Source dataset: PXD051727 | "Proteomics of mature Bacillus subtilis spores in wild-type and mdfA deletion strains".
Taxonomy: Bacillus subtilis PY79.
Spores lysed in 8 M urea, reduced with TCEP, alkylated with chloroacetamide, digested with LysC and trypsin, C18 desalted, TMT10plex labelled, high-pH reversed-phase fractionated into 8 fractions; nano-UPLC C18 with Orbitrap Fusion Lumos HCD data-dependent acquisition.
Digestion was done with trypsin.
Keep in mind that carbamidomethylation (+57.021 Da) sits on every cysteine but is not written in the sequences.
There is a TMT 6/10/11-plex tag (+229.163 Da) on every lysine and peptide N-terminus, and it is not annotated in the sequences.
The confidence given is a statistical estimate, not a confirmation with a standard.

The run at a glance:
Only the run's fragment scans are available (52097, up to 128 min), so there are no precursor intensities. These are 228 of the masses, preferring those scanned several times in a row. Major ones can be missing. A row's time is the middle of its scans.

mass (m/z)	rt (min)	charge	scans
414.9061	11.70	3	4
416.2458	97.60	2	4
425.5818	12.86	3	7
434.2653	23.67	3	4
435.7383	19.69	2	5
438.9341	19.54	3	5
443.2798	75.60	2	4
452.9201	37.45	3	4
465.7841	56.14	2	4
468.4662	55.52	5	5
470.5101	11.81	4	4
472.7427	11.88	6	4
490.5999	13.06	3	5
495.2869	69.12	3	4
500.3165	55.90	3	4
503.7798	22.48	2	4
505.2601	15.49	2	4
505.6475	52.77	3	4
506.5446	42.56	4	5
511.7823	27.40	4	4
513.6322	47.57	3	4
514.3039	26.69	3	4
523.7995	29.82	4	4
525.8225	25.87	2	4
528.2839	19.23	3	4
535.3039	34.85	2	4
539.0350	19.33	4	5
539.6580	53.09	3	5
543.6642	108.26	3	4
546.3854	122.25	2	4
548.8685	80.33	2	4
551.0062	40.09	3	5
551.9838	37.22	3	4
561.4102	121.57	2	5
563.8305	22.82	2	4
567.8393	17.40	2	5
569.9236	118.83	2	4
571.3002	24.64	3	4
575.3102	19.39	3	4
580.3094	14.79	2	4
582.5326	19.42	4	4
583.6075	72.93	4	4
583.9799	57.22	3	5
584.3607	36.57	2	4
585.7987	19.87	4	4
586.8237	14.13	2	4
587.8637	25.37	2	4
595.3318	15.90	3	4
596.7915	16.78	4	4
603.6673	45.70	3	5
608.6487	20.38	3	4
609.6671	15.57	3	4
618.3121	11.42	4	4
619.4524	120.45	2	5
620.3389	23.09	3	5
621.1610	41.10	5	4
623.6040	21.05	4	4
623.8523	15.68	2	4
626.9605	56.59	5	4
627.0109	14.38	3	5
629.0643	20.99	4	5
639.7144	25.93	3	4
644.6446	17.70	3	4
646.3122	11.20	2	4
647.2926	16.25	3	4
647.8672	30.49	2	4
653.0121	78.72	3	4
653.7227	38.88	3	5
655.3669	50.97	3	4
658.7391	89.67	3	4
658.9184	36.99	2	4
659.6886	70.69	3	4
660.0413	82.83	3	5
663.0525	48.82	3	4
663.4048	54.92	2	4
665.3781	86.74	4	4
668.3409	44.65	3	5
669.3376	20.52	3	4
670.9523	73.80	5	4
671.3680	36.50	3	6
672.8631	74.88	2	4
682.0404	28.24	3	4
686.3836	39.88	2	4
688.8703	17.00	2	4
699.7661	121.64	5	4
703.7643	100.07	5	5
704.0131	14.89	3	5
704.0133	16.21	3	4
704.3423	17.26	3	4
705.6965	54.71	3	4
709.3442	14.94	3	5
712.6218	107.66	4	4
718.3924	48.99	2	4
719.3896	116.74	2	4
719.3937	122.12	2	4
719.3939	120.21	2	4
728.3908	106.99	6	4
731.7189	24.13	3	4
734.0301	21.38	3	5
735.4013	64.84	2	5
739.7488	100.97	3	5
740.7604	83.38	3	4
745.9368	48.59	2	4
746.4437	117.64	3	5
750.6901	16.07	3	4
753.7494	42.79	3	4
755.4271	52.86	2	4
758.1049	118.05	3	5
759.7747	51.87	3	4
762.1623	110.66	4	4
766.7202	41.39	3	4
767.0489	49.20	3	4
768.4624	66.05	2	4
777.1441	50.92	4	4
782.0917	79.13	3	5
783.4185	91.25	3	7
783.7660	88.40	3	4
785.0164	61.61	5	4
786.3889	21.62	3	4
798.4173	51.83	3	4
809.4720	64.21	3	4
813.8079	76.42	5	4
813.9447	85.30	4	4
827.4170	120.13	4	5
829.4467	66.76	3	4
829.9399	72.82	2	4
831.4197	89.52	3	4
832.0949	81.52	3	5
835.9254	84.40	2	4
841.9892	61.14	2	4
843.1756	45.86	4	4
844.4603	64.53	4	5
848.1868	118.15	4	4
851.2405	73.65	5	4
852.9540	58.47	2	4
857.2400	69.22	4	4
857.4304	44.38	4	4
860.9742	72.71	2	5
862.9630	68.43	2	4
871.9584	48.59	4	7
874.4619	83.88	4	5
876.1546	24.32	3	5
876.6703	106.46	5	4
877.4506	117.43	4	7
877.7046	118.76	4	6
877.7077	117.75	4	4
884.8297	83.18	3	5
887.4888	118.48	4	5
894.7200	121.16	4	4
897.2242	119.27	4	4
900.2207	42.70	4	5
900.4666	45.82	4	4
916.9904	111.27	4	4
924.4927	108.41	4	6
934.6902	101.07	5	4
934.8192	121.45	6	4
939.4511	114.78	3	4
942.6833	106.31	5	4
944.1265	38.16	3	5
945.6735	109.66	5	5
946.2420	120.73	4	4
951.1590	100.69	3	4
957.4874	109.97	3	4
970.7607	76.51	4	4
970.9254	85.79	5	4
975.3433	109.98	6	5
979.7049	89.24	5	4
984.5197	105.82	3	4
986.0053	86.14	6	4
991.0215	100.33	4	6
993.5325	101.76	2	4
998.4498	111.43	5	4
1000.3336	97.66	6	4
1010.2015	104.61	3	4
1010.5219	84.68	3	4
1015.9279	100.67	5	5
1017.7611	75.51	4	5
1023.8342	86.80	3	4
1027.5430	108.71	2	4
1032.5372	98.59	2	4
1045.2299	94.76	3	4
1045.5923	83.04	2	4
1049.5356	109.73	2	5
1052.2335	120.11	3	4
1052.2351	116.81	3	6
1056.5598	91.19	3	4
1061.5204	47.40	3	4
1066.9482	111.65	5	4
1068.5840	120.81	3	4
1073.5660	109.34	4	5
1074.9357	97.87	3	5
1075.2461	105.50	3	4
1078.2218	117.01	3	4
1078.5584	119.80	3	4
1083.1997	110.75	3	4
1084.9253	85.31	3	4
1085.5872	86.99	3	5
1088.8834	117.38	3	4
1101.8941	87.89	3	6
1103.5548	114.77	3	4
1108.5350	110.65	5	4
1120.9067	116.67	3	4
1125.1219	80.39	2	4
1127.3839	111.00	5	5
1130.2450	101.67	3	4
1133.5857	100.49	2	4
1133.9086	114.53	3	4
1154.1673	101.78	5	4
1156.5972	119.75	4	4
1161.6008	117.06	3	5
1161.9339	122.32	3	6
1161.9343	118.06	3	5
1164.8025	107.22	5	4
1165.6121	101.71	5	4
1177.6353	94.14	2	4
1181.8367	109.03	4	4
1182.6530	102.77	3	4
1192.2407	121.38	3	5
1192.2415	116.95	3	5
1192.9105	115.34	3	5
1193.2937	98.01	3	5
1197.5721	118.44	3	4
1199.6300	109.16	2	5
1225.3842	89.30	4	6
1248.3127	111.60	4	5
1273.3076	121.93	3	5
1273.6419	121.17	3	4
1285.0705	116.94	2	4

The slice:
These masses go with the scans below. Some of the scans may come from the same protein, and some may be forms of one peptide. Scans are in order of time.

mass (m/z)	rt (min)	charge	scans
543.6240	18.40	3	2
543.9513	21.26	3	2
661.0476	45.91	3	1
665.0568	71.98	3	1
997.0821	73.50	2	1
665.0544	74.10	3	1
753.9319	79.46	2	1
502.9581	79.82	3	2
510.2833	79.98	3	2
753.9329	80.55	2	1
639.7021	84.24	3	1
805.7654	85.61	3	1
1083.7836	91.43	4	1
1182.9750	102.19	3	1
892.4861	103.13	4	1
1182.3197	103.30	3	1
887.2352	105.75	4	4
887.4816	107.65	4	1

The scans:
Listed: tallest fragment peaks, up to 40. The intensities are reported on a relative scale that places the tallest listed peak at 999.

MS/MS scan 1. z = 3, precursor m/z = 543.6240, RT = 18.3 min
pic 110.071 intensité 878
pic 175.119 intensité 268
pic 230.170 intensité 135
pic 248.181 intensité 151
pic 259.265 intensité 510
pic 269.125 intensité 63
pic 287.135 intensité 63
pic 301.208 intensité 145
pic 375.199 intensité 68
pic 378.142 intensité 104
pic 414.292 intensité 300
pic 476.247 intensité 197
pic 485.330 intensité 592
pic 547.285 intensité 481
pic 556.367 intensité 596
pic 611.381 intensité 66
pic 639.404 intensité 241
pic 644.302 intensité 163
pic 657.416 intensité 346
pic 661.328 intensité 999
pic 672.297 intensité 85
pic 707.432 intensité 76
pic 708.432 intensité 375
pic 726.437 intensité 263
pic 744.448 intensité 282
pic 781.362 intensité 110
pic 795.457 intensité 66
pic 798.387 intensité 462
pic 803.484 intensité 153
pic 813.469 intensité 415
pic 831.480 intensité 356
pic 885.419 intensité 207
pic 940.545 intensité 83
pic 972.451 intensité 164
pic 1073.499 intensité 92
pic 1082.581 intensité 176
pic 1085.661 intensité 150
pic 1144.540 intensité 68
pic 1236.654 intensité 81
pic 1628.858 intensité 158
Putative peptide: ALAATSSHNATAER (prob. 99%)
Interpreted peaks: y1 175.119; y3 375.199; y4 476.247; y5 547.285; y6 661.328; y7 798.387; y8 885.419; y9 972.451; y10 1073.499; y11 1144.540; b1 301.208; b2 414.292; b3 485.330; b4 556.367; b5 657.416; b6 744.448; b7 831.480; b9 1082.581; y2-NH3 287.135; y6-NH3 644.302; y7-NH3 781.362; b5-H2O 639.404; b6-H2O 726.437; b7-H2O 813.469; b11-H2O 1236.654; a7 803.484; precursor 1628.858; imm. H 110.071; cleaved tag 230.170

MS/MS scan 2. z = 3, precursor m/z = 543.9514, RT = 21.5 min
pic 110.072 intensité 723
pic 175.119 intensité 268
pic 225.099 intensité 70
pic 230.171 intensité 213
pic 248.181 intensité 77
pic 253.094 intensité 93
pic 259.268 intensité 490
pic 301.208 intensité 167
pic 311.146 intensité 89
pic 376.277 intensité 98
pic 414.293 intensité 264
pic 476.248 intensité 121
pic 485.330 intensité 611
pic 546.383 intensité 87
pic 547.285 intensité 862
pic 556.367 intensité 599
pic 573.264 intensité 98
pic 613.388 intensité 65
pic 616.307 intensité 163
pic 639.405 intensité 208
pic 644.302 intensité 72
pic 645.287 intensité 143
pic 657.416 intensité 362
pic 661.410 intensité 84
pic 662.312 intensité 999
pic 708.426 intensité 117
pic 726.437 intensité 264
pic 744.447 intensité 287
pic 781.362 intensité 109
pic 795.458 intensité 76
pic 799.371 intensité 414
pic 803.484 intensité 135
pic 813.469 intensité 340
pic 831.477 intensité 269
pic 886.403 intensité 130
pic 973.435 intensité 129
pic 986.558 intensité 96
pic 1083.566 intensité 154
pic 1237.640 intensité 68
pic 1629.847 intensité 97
Compared with scan 1, this peptide measures about 0.98 Da heavier. Recurring here: scan 1's b3, b4, b5, b6, b7, y1, y4 and y5. Shifted by that mass: scan 1's b9 to 1083.566, y6 to 662.312, y7 to 799.371, y8 to 886.403, y9 to 973.435.
Putative peptide: ALAATSSHN[Deamidated]ATAER (prob. 99%)
Interpreted peaks: y1 175.119; y4 476.248; y5 547.285; y6 662.312; y7 799.371; y8 886.403; y9 973.435; y11^2+ 573.264; b1 301.208; b2 414.293; b3 485.330; b4 556.367; b5 657.416; b6 744.447; b7 831.477; b9 1083.566; y6-H2O 644.302; y6-NH3 645.287; y7-H2O 781.362; b5-H2O 639.405; b6-H2O 726.437; b7-H2O 813.469; b11-H2O 1237.640; a7 803.484; precursor 1629.847; int SH 225.099; int HN[Deamidated] 253.094; imm. H 110.072; cleaved tag 230.171

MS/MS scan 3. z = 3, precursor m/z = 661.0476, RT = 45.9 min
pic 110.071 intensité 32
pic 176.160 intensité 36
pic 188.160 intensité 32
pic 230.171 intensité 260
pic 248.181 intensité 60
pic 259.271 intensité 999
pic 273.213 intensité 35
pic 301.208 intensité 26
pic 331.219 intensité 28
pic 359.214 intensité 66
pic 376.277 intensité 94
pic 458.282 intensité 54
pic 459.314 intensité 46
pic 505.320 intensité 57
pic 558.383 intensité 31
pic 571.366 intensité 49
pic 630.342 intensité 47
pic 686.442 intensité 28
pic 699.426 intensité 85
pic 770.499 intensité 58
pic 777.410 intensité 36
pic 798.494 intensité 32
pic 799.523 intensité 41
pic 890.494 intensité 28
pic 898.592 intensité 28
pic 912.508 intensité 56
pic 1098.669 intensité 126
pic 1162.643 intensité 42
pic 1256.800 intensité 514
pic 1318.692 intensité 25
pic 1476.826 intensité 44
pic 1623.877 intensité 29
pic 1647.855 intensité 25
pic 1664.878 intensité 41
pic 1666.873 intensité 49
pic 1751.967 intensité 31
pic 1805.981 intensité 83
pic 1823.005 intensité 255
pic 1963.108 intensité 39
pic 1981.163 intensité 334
Putative peptide: ANTNFLNKDEK (prob. 90%)
Interpreted peaks: y1 376.277; y2 505.320; b1 301.208; b4 630.342; b5 777.410; b6 890.494; b9 1476.826; a1 273.213; cleaved tag 230.171

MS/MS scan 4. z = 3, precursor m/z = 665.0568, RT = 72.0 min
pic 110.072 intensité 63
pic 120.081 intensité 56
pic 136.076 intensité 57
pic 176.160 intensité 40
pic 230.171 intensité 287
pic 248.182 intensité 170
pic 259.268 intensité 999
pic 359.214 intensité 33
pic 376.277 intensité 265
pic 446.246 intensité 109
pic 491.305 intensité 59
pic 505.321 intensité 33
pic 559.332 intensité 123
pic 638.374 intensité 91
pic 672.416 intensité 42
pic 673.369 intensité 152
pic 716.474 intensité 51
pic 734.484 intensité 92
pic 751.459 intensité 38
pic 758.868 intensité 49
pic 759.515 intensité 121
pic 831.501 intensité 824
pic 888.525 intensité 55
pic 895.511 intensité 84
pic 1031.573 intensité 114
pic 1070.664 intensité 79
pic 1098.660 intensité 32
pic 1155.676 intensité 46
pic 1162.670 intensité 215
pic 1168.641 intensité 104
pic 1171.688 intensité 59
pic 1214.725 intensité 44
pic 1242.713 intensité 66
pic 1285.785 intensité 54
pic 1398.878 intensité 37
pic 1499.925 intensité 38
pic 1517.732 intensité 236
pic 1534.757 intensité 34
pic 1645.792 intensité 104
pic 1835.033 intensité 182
Putative peptide: EKDGPLGSLFDK (prob. 99%)
Interpreted peaks: y1 376.277; y2 491.305; y3 638.374; y4 751.459; y6 895.511; y9 1162.670; b1 359.214; b2 716.474; b3 831.501; b4 888.525; b6 1098.660; b7 1155.676; b8 1242.713; a6 1070.664; a8 1214.725; imm. F 120.081; cleaved tag 230.171

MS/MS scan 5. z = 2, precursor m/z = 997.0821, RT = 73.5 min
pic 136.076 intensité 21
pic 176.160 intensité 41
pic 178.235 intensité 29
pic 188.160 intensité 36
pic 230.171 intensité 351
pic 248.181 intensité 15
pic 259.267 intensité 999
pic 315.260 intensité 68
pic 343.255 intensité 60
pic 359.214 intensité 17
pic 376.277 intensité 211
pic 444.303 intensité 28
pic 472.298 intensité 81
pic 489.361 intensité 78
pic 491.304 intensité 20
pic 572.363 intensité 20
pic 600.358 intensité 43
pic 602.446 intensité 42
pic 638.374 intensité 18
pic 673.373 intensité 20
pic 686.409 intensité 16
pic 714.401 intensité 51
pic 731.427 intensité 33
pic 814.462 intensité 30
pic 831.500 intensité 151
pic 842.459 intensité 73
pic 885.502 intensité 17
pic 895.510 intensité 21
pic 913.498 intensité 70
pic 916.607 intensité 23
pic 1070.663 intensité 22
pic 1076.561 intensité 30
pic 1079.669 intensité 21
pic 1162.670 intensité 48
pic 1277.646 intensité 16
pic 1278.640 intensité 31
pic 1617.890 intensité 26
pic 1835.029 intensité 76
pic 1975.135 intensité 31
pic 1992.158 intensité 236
Same neutral mass as scan 4, in a different charge state, but 2 min later. The peaks in common include scan 4's b1, b3, y1, y2, y3, y6 and y9.
Putative peptide: EKDGPLGSLFDK (prob. 95%)
Interpreted peaks: y1 376.277; y2 491.304; y3 638.374; y6 895.510; y9 1162.670; b1 359.214; b3 831.500; b11 1617.890; cleaved tag 230.171
Probable second peptide in the scan: LEQNQAYSNLLLK (2+), giving b2 472.298; y2 489.361; b3 600.358; y3 602.446; b4 714.401; b5 842.459; b6 913.498; y6 916.607; b7 1076.561; y7 1079.669

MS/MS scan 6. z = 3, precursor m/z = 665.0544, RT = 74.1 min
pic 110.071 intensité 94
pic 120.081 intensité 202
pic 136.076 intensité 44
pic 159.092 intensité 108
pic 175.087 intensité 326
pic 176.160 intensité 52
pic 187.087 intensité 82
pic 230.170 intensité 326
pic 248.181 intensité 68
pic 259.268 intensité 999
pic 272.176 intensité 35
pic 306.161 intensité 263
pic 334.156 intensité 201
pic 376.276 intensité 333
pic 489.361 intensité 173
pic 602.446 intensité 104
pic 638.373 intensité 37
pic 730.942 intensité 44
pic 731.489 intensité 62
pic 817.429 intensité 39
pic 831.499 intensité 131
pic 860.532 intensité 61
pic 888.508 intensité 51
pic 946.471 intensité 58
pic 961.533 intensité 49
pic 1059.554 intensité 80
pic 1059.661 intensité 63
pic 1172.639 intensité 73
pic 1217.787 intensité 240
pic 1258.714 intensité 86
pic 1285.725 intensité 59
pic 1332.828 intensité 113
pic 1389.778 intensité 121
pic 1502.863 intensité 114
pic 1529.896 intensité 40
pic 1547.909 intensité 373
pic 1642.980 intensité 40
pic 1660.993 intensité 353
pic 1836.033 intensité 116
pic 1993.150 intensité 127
The same precursor as scan 4, but 2 min later. Recurring here: scan 4's b3, y1 and y3.
Putative peptide: EKDGPLGSLFDK (prob. 90%)
Interpreted peaks: y1 376.276; y3 638.373; b3 831.499; b10 1502.863; precursor 1993.150; imm. F 120.081; cleaved tag 230.170

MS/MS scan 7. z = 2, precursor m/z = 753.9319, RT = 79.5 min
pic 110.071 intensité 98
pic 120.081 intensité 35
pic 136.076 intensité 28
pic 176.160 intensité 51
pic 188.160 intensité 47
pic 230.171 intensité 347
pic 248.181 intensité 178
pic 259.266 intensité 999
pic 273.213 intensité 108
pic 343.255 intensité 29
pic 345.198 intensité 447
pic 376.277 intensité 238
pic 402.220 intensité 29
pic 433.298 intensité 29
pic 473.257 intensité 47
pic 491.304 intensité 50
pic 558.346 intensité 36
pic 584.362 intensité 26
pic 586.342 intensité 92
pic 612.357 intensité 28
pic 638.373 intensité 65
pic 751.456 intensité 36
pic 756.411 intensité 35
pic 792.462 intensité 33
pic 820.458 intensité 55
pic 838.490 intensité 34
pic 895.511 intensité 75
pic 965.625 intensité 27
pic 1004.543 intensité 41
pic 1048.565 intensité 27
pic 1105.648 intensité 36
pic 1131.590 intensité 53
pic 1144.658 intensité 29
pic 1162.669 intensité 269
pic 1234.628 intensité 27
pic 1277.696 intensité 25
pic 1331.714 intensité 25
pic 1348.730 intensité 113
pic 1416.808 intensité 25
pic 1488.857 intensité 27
Compared with scan 6, the neutral mass is about 486.29 Da lighter. The peaks in common include that scan's y1 and y3. Moved by the same mass: that scan's b3 to 345.198 (b1 here).
Putative peptide: DGPLGSLFDK (prob. 99%)
Interpreted peaks: y1 376.277; y2 491.304; y3 638.373; y4 751.456; y5 838.490; y6 895.511; y8 1105.648; y9 1162.669; b1 345.198; b2 402.220; b4 612.357; b6 756.411; b9 1131.590; y9-H2O 1144.658; a4 584.362; imm. F 120.081; cleaved tag 230.171

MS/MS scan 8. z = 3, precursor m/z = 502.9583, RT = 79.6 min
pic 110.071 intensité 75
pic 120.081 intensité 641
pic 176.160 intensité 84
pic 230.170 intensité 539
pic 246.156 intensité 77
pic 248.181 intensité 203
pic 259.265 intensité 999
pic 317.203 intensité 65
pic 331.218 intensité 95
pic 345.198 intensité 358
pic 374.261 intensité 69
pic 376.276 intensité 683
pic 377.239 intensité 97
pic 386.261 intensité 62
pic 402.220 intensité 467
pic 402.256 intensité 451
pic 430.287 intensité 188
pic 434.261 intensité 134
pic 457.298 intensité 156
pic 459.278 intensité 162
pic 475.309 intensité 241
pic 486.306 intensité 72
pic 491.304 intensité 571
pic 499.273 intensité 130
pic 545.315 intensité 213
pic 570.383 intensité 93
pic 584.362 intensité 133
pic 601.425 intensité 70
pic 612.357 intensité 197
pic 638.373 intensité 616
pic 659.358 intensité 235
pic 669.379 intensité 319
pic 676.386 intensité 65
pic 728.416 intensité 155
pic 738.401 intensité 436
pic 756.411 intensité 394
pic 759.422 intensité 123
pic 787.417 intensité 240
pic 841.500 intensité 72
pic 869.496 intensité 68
Same neutral mass as scan 7, in a different charge state and at about the same time. Recurring here: scan 7's b1, b2, b4, b6, y1, y2 and y3.
Putative peptide: DGPLGSLFDK (prob. 99%)
Interpreted peaks: y1 376.276; y2 491.304; y2^2+ 246.156; y3 638.373; b1 345.198; b2 402.220; b3 499.273; b4 612.357; b5 669.379; b6 756.411; b7 869.496; b6-H2O 738.401; a1 317.203; a4 584.362; a6 728.416; a7 841.500; imm. F 120.081; cleaved tag 230.170

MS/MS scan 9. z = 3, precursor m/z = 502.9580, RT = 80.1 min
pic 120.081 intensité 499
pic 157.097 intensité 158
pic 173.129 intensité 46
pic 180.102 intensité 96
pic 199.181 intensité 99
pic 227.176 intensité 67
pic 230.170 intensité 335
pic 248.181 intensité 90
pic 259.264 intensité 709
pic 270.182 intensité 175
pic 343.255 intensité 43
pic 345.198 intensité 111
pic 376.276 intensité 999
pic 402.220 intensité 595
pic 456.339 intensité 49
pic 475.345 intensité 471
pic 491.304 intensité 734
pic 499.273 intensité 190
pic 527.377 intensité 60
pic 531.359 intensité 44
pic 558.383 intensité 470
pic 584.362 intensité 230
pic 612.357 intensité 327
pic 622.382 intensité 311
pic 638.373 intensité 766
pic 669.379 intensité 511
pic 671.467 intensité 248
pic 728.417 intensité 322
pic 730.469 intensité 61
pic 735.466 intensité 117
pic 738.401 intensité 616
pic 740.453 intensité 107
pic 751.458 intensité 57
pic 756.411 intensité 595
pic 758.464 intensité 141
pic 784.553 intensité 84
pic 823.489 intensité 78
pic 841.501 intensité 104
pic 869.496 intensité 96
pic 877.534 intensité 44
The same precursor as scan 8. The peaks in common include that scan's b3, b4, b5, b6, b7, y1, y2 and y3.
Putative peptide: DGPLGSLFDK (prob. 99%)
Interpreted peaks: y1 376.276; y2 491.304; y3 638.373; y4 751.458; b1 345.198; b2 402.220; b3 499.273; b4 612.357; b5 669.379; b6 756.411; b7 869.496; b6-H2O 738.401; a4 584.362; a6 728.417; a7 841.501; imm. F 120.081; cleaved tag 230.170

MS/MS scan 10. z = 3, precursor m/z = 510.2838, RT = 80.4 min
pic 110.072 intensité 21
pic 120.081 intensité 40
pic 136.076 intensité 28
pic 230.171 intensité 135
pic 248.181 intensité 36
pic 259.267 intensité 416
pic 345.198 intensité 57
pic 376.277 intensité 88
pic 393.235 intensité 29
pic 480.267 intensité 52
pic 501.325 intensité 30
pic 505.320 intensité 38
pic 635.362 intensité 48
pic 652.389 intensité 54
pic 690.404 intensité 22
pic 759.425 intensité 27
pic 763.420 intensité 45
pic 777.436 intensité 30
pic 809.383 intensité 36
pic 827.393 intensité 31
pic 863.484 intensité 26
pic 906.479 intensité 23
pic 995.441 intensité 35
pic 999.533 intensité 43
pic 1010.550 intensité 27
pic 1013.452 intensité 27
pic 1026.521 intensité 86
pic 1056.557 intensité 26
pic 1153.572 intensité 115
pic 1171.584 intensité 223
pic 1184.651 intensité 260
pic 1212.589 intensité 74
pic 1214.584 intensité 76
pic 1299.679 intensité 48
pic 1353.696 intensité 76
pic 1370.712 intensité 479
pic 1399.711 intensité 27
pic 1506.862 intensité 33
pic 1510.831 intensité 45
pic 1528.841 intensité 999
Putative peptide: no confident match

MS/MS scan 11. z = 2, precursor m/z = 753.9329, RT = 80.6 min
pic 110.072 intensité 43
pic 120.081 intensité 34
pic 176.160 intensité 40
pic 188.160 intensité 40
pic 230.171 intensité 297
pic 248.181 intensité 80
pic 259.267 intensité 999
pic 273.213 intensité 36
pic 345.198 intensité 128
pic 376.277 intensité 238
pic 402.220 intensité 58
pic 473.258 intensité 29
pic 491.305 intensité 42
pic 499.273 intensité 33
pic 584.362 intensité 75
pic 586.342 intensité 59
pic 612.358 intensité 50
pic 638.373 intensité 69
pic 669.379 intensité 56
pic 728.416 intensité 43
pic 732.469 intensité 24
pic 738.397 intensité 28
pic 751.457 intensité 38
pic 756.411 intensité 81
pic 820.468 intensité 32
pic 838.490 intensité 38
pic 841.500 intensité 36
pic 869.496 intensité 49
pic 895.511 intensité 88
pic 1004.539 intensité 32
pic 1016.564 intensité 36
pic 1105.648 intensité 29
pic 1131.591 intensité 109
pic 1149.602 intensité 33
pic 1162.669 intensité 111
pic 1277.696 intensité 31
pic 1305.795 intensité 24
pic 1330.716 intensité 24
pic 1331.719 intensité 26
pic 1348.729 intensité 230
Same neutral mass as scan 9, in a different charge state and at about the same time. The peaks in common include scan 9's b4, b5, b6, b7, y1, y2, y3 and y4.
Putative peptide: DGPLGSLFDK (prob. 99%)
Interpreted peaks: y1 376.277; y2 491.305; y3 638.373; y4 751.457; y5 838.490; y6 895.511; y8 1105.648; y9 1162.669; b1 345.198; b2 402.220; b3 499.273; b4 612.358; b5 669.379; b6 756.411; b7 869.496; b8 1016.564; b9 1131.591; b6-H2O 738.397; a4 584.362; a6 728.416; a7 841.500; imm. F 120.081; cleaved tag 230.171

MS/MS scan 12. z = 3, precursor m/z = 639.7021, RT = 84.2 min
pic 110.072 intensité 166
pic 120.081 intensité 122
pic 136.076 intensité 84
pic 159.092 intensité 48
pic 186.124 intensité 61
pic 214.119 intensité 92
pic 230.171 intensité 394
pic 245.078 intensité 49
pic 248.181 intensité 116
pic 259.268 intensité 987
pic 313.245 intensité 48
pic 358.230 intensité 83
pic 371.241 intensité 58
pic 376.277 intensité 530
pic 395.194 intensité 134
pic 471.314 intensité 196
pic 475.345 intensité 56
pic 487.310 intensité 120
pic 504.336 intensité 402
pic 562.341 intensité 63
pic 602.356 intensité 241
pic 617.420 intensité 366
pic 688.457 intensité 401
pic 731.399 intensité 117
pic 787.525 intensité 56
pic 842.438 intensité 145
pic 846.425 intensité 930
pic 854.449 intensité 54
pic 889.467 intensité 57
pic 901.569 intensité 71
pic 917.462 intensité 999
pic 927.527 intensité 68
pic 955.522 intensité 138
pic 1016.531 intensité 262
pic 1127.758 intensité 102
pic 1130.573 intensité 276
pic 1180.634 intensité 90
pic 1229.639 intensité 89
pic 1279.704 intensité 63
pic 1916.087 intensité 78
Putative peptide: QLMEDAVNVALQK (prob. 99%)
Interpreted peaks: y1 376.277; y2 504.336; y3 617.420; y4 688.457; y5 787.525; y6 901.569; b1 358.230; b2 471.314; b3 602.356; b4 731.399; b5 846.425; b6 917.462; b7 1016.531; b8 1130.573; b9 1229.639; y2-NH3 487.310; a6 889.467; int VN-CO 186.124; int VN 214.119; int ED 245.078; cleaved tag 230.171

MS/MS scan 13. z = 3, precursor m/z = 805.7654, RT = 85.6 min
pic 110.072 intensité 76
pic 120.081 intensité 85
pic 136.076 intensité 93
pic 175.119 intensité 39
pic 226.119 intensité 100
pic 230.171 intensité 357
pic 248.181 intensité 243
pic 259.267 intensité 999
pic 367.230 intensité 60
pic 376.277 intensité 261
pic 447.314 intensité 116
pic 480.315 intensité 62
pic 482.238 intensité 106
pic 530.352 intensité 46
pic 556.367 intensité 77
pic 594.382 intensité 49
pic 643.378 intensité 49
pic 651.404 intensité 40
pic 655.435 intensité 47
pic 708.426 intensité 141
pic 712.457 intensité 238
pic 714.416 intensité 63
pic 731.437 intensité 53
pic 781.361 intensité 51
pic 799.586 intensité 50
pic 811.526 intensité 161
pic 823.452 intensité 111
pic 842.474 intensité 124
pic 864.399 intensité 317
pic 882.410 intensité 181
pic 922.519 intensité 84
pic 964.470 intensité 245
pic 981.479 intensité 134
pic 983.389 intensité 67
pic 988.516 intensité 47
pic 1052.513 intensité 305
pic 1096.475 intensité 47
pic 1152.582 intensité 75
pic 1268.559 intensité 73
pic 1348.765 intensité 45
Putative peptide: STSM[Oxidation]ETVAVASALVDGGFAK (prob. 99%)
Interpreted peaks: y1 376.277; y2 447.314; y3 594.382; y4 651.404; y5 708.426; y6 823.452; y7 922.519; b5 781.361; b6 882.410; b7 981.479; b8 1052.513; b6-H2O 864.399; b8-CH4SO 988.516; imm. F 120.081; cleaved tag 230.171

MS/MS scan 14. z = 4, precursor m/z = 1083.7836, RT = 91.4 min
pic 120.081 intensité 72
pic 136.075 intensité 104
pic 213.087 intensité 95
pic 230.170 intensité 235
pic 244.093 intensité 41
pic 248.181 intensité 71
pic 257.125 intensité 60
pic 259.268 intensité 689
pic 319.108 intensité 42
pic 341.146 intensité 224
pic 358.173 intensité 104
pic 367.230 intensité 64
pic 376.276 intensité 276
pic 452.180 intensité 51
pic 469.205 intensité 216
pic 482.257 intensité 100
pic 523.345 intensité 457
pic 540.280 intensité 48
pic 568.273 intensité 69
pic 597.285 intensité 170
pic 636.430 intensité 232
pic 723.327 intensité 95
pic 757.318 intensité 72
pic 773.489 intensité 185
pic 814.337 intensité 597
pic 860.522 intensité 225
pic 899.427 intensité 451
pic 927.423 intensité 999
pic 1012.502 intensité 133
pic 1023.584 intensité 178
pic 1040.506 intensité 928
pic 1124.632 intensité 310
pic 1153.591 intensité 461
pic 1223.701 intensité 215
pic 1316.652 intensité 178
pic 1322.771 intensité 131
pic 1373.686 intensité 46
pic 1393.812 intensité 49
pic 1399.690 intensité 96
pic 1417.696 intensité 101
Putative peptide: HDDCGLLIYTPDQQVFAGGSGCACSAVVTYSHIFK (prob. 99%)
Interpreted peaks: y1 376.276; y2 523.345; y3 636.430; y4 773.489; y5 860.522; y6 1023.584; y7 1124.632; y8 1223.701; y9 1322.771; y10 1393.812; b1 367.230; b2 482.257; b3 597.285; b4 757.318; b5 814.337; b6 927.423; b7 1040.506; b8 1153.591; b9 1316.652; b10 1417.696; b10-H2O 1399.690; a6 899.427; int PD 213.087; int DQ 244.093; int QQ 257.125; int ACS 319.108; int PDQ 341.146; int PDQQ 469.205; int PDQQV 568.273; imm. F 120.081; imm. Y 136.075; cleaved tag 230.170

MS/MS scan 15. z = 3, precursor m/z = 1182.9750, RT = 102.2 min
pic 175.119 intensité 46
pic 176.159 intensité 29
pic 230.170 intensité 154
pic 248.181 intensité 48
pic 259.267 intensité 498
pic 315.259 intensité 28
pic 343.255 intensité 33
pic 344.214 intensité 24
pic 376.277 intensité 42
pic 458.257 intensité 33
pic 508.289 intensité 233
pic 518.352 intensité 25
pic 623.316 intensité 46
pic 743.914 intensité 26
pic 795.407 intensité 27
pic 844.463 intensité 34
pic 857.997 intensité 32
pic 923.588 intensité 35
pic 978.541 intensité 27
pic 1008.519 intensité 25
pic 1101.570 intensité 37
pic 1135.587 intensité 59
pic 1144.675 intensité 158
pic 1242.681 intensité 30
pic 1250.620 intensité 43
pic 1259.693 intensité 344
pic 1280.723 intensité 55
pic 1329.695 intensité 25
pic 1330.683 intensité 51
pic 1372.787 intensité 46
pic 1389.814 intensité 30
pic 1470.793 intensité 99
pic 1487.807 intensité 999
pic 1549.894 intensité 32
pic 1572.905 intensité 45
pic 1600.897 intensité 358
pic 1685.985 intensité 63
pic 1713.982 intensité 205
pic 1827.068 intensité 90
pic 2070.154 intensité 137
Putative peptide: NNLTKDDIDLLLAGDLLNQNVTAN[Deamidated]YVAR as its M+1 isotope (prob. 80%); else none of these (prob. 20%)
Interpreted peaks: y1 175.119; y4 508.289; y5 623.316; y7 795.407; y9 1008.519; y11 1250.620; b1 344.214; b2 458.257; b6 1144.675; b7 1259.693; b8 1372.787; b9 1487.807; b10 1600.897; b11 1713.982; b12 1827.068; b15 2070.154; b7-NH3 1242.681; b9-NH3 1470.793; a10 1572.905; a11 1685.985; cleaved tag 230.170

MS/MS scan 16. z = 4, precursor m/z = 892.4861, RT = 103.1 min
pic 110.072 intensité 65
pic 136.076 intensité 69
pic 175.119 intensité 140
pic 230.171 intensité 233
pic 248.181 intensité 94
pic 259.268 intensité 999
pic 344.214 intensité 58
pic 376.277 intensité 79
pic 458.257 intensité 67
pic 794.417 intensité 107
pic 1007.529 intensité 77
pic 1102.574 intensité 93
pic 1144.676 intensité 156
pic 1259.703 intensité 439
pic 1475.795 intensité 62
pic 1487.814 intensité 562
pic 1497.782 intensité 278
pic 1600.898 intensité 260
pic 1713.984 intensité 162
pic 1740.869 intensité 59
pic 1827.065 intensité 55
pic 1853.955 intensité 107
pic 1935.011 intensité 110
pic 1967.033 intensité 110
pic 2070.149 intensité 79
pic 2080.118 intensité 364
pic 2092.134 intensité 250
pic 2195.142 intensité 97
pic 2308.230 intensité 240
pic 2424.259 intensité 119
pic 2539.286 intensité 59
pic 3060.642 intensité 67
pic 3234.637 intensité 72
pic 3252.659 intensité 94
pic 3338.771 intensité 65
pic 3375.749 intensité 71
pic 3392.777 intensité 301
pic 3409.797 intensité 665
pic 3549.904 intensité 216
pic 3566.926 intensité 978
Putative peptide: NNLTKDDIDLLLAGDLLNQNVTANYVAR with a sodium ion in place of a proton (+21.982 Da) (unlocalised) (prob. 40%); else none of these (prob. 60%)
Interpreted peaks: y1 175.119; y7 794.417; y9 1007.529; y13 1475.795; y16 1740.869; y17 1853.955; y18 1967.033; y19 2080.118; y20 2195.142; y21 2308.230; b1 344.214; b2 458.257; b6 1144.676; b7 1259.703; b9 1487.814; b10 1600.898; b11 1713.984; b12 1827.065; b15 2092.134; precursor 3566.926; imm. Y 136.076; cleaved tag 230.171

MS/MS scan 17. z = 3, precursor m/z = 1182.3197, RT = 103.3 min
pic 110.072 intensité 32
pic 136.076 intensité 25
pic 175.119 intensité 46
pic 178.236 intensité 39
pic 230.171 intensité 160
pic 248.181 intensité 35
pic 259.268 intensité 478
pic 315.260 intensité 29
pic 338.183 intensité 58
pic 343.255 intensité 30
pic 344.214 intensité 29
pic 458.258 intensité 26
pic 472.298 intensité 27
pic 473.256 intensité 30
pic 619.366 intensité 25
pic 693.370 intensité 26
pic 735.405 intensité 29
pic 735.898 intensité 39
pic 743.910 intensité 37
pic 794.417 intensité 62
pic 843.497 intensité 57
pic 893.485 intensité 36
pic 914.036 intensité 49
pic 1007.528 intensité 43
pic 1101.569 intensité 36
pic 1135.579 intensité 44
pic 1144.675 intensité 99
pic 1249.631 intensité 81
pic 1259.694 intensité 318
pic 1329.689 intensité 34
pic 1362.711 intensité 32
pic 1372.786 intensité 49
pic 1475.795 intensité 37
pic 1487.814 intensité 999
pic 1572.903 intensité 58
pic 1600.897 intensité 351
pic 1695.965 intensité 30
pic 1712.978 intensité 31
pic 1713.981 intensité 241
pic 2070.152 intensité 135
Putative peptide: NNLTKDDIDLLLAGDLLNQNVTANYVAR (prob. 99%)
Interpreted peaks: y1 175.119; y6 693.370; y7 794.417; y8 893.485; y9 1007.528; y10 1135.579; y11 1249.631; y12 1362.711; y13 1475.795; b1 344.214; b2 458.258; b6 1144.675; b7 1259.694; b8 1372.786; b9 1487.814; b10 1600.897; b11 1713.981; b12^2+ 914.036; b15 2070.152; b9-H2O^2+ 735.405; b9-NH3^2+ 735.898; b11-H2O 1695.965; a10 1572.903; imm. Y 136.076; cleaved tag 230.171

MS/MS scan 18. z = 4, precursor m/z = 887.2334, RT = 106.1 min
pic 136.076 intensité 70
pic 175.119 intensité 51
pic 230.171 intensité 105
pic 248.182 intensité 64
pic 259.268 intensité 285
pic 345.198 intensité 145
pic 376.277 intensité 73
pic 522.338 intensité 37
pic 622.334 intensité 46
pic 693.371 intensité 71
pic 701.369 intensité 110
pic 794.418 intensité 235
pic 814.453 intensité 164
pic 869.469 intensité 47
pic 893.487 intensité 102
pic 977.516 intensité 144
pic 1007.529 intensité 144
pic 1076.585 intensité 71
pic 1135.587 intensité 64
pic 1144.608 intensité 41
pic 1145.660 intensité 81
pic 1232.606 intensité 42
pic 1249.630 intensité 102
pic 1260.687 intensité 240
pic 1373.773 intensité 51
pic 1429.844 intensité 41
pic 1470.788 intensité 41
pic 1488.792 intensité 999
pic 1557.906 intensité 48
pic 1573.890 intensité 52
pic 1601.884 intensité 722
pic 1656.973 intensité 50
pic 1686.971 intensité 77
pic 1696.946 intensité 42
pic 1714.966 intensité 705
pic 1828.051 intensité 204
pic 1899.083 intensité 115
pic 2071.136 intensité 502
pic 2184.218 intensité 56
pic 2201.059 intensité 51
Compared with scan 17, the neutral mass is about 0.97 Da heavier. The peaks in common include that scan's y1, y6, y7, y8, y9, y10 and y11. Moved by the same mass: scan 17's b6 to 1145.660, b7 to 1260.687, b8 to 1373.773, b9 to 1488.792, b10 to 1601.884.
Putative peptide: N[Deamidated]NLTKDDIDLLLAGDLLNQNVTANYVAR (prob. 98%)
Interpreted peaks: y1 175.119; y5 622.334; y6 693.371; y7 794.418; y8 893.487; y9 1007.529; y10 1135.587; y11 1249.630; b1 345.198; b6 1145.660; b7 1260.687; b8 1373.773; b9 1488.792; b10 1601.884; b11 1714.966; b12 1828.051; b13 1899.083; b15 2071.136; b16 2184.218; y11-NH3 1232.606; b9-H2O 1470.788; b11-H2O 1696.946; a10 1573.890; a11 1686.971; imm. Y 136.076; cleaved tag 230.171

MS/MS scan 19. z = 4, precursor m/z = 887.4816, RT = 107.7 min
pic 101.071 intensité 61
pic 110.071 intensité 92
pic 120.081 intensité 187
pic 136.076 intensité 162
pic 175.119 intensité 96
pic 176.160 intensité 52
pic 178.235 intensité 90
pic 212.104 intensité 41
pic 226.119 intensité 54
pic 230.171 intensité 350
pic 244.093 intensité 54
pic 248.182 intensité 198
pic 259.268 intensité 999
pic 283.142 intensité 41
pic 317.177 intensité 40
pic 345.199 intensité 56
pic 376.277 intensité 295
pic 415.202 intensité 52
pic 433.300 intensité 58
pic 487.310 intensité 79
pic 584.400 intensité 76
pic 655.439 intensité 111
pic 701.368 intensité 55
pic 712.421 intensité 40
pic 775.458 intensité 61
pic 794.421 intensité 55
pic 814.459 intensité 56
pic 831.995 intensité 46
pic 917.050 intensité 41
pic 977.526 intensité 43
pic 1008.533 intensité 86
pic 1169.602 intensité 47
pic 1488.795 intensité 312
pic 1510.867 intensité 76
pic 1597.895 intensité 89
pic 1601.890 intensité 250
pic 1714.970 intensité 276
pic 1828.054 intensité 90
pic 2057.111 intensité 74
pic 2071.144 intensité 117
Putative peptide: N[Deamidated]NLTKDDIDLLLAGDLLN[Deamidated]QNVTANYVAR (prob. 40%); else N[Deamidated]NLTKDDIDLLLAGDLLNQN[Deamidated]VTANYVAR (prob. 25%); else N[Deamidated]NLTKDDIDLLLAGDLLNQNVTANYVAR as its M+1 isotope (prob. 10%); else N[Deamidated]NLTKDDIDLLLAGDLLNQ[Deamidated]NVTANYVAR (prob. 10%); else none of these (prob. 15%)
Interpreted peaks for the leading candidate: y1 175.119; y7 794.421; b1 345.199; b9 1488.795; b10 1601.890; b11 1714.970; b12 1828.054; b15 2071.144; int AGD 244.093; imm. Q 101.071; imm. Y 136.076; cleaved tag 230.171

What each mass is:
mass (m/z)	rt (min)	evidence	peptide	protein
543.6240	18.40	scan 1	ALAATSSHNATAER	spoVAD
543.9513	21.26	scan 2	ALAATSSHN[Deamidated]ATAER	spoVAD
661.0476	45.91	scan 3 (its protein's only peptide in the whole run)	ANTNFLNKDEK	cysH (rests on one peptide)
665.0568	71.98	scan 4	EKDGPLGSLFDK	spoVAD
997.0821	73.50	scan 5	EKDGPLGSLFDK	spoVAD
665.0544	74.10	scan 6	EKDGPLGSLFDK	spoVAD
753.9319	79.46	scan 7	DGPLGSLFDK	spoVAD
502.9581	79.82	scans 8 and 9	DGPLGSLFDK	spoVAD
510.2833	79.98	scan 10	unknown	-
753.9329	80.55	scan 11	DGPLGSLFDK	spoVAD
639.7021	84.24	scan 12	QLMEDAVNVALQK	spoVAD
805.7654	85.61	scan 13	STSM[Oxidation]ETVAVASALVDGGFAK	spoVAD
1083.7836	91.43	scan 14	HDDCGLLIYTPDQQVFAGGSGCACSAVVTYSHIFK	spoVAD
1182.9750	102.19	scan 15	NNLTKDDIDLLLAGDLLNQNVTAN[Deamidated]YVAR as its M+1 isotope (uncertain)	spoVAD, if the peptide is right
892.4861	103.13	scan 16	NNLTKDDIDLLLAGDLLNQNVTANYVAR + a sodium ion in place of a proton (+21.982 Da) (site open) (only a guess)	spoVAD, if the peptide is right
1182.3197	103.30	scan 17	NNLTKDDIDLLLAGDLLNQNVTANYVAR	spoVAD
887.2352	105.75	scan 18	N[Deamidated]NLTKDDIDLLLAGDLLNQNVTANYVAR	spoVAD
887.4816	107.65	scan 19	N[Deamidated]NLTKDDIDLLLAGDLLN[Deamidated]QNVTANYVAR (modification uncertain)	spoVAD

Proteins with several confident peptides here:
- Scans 1, 2, 4, 5, 6, 7, 8, 9, 11, 12, 13, 14, 17, 18 and 19: 7 peptides of Stage V sporulation protein AD (spoVAD, P40869). These scans cover residues 28-39, 57-97, 111-130, 132-145 and 258-292 of its 338 residues. Scans 15 and 16 may belong here too.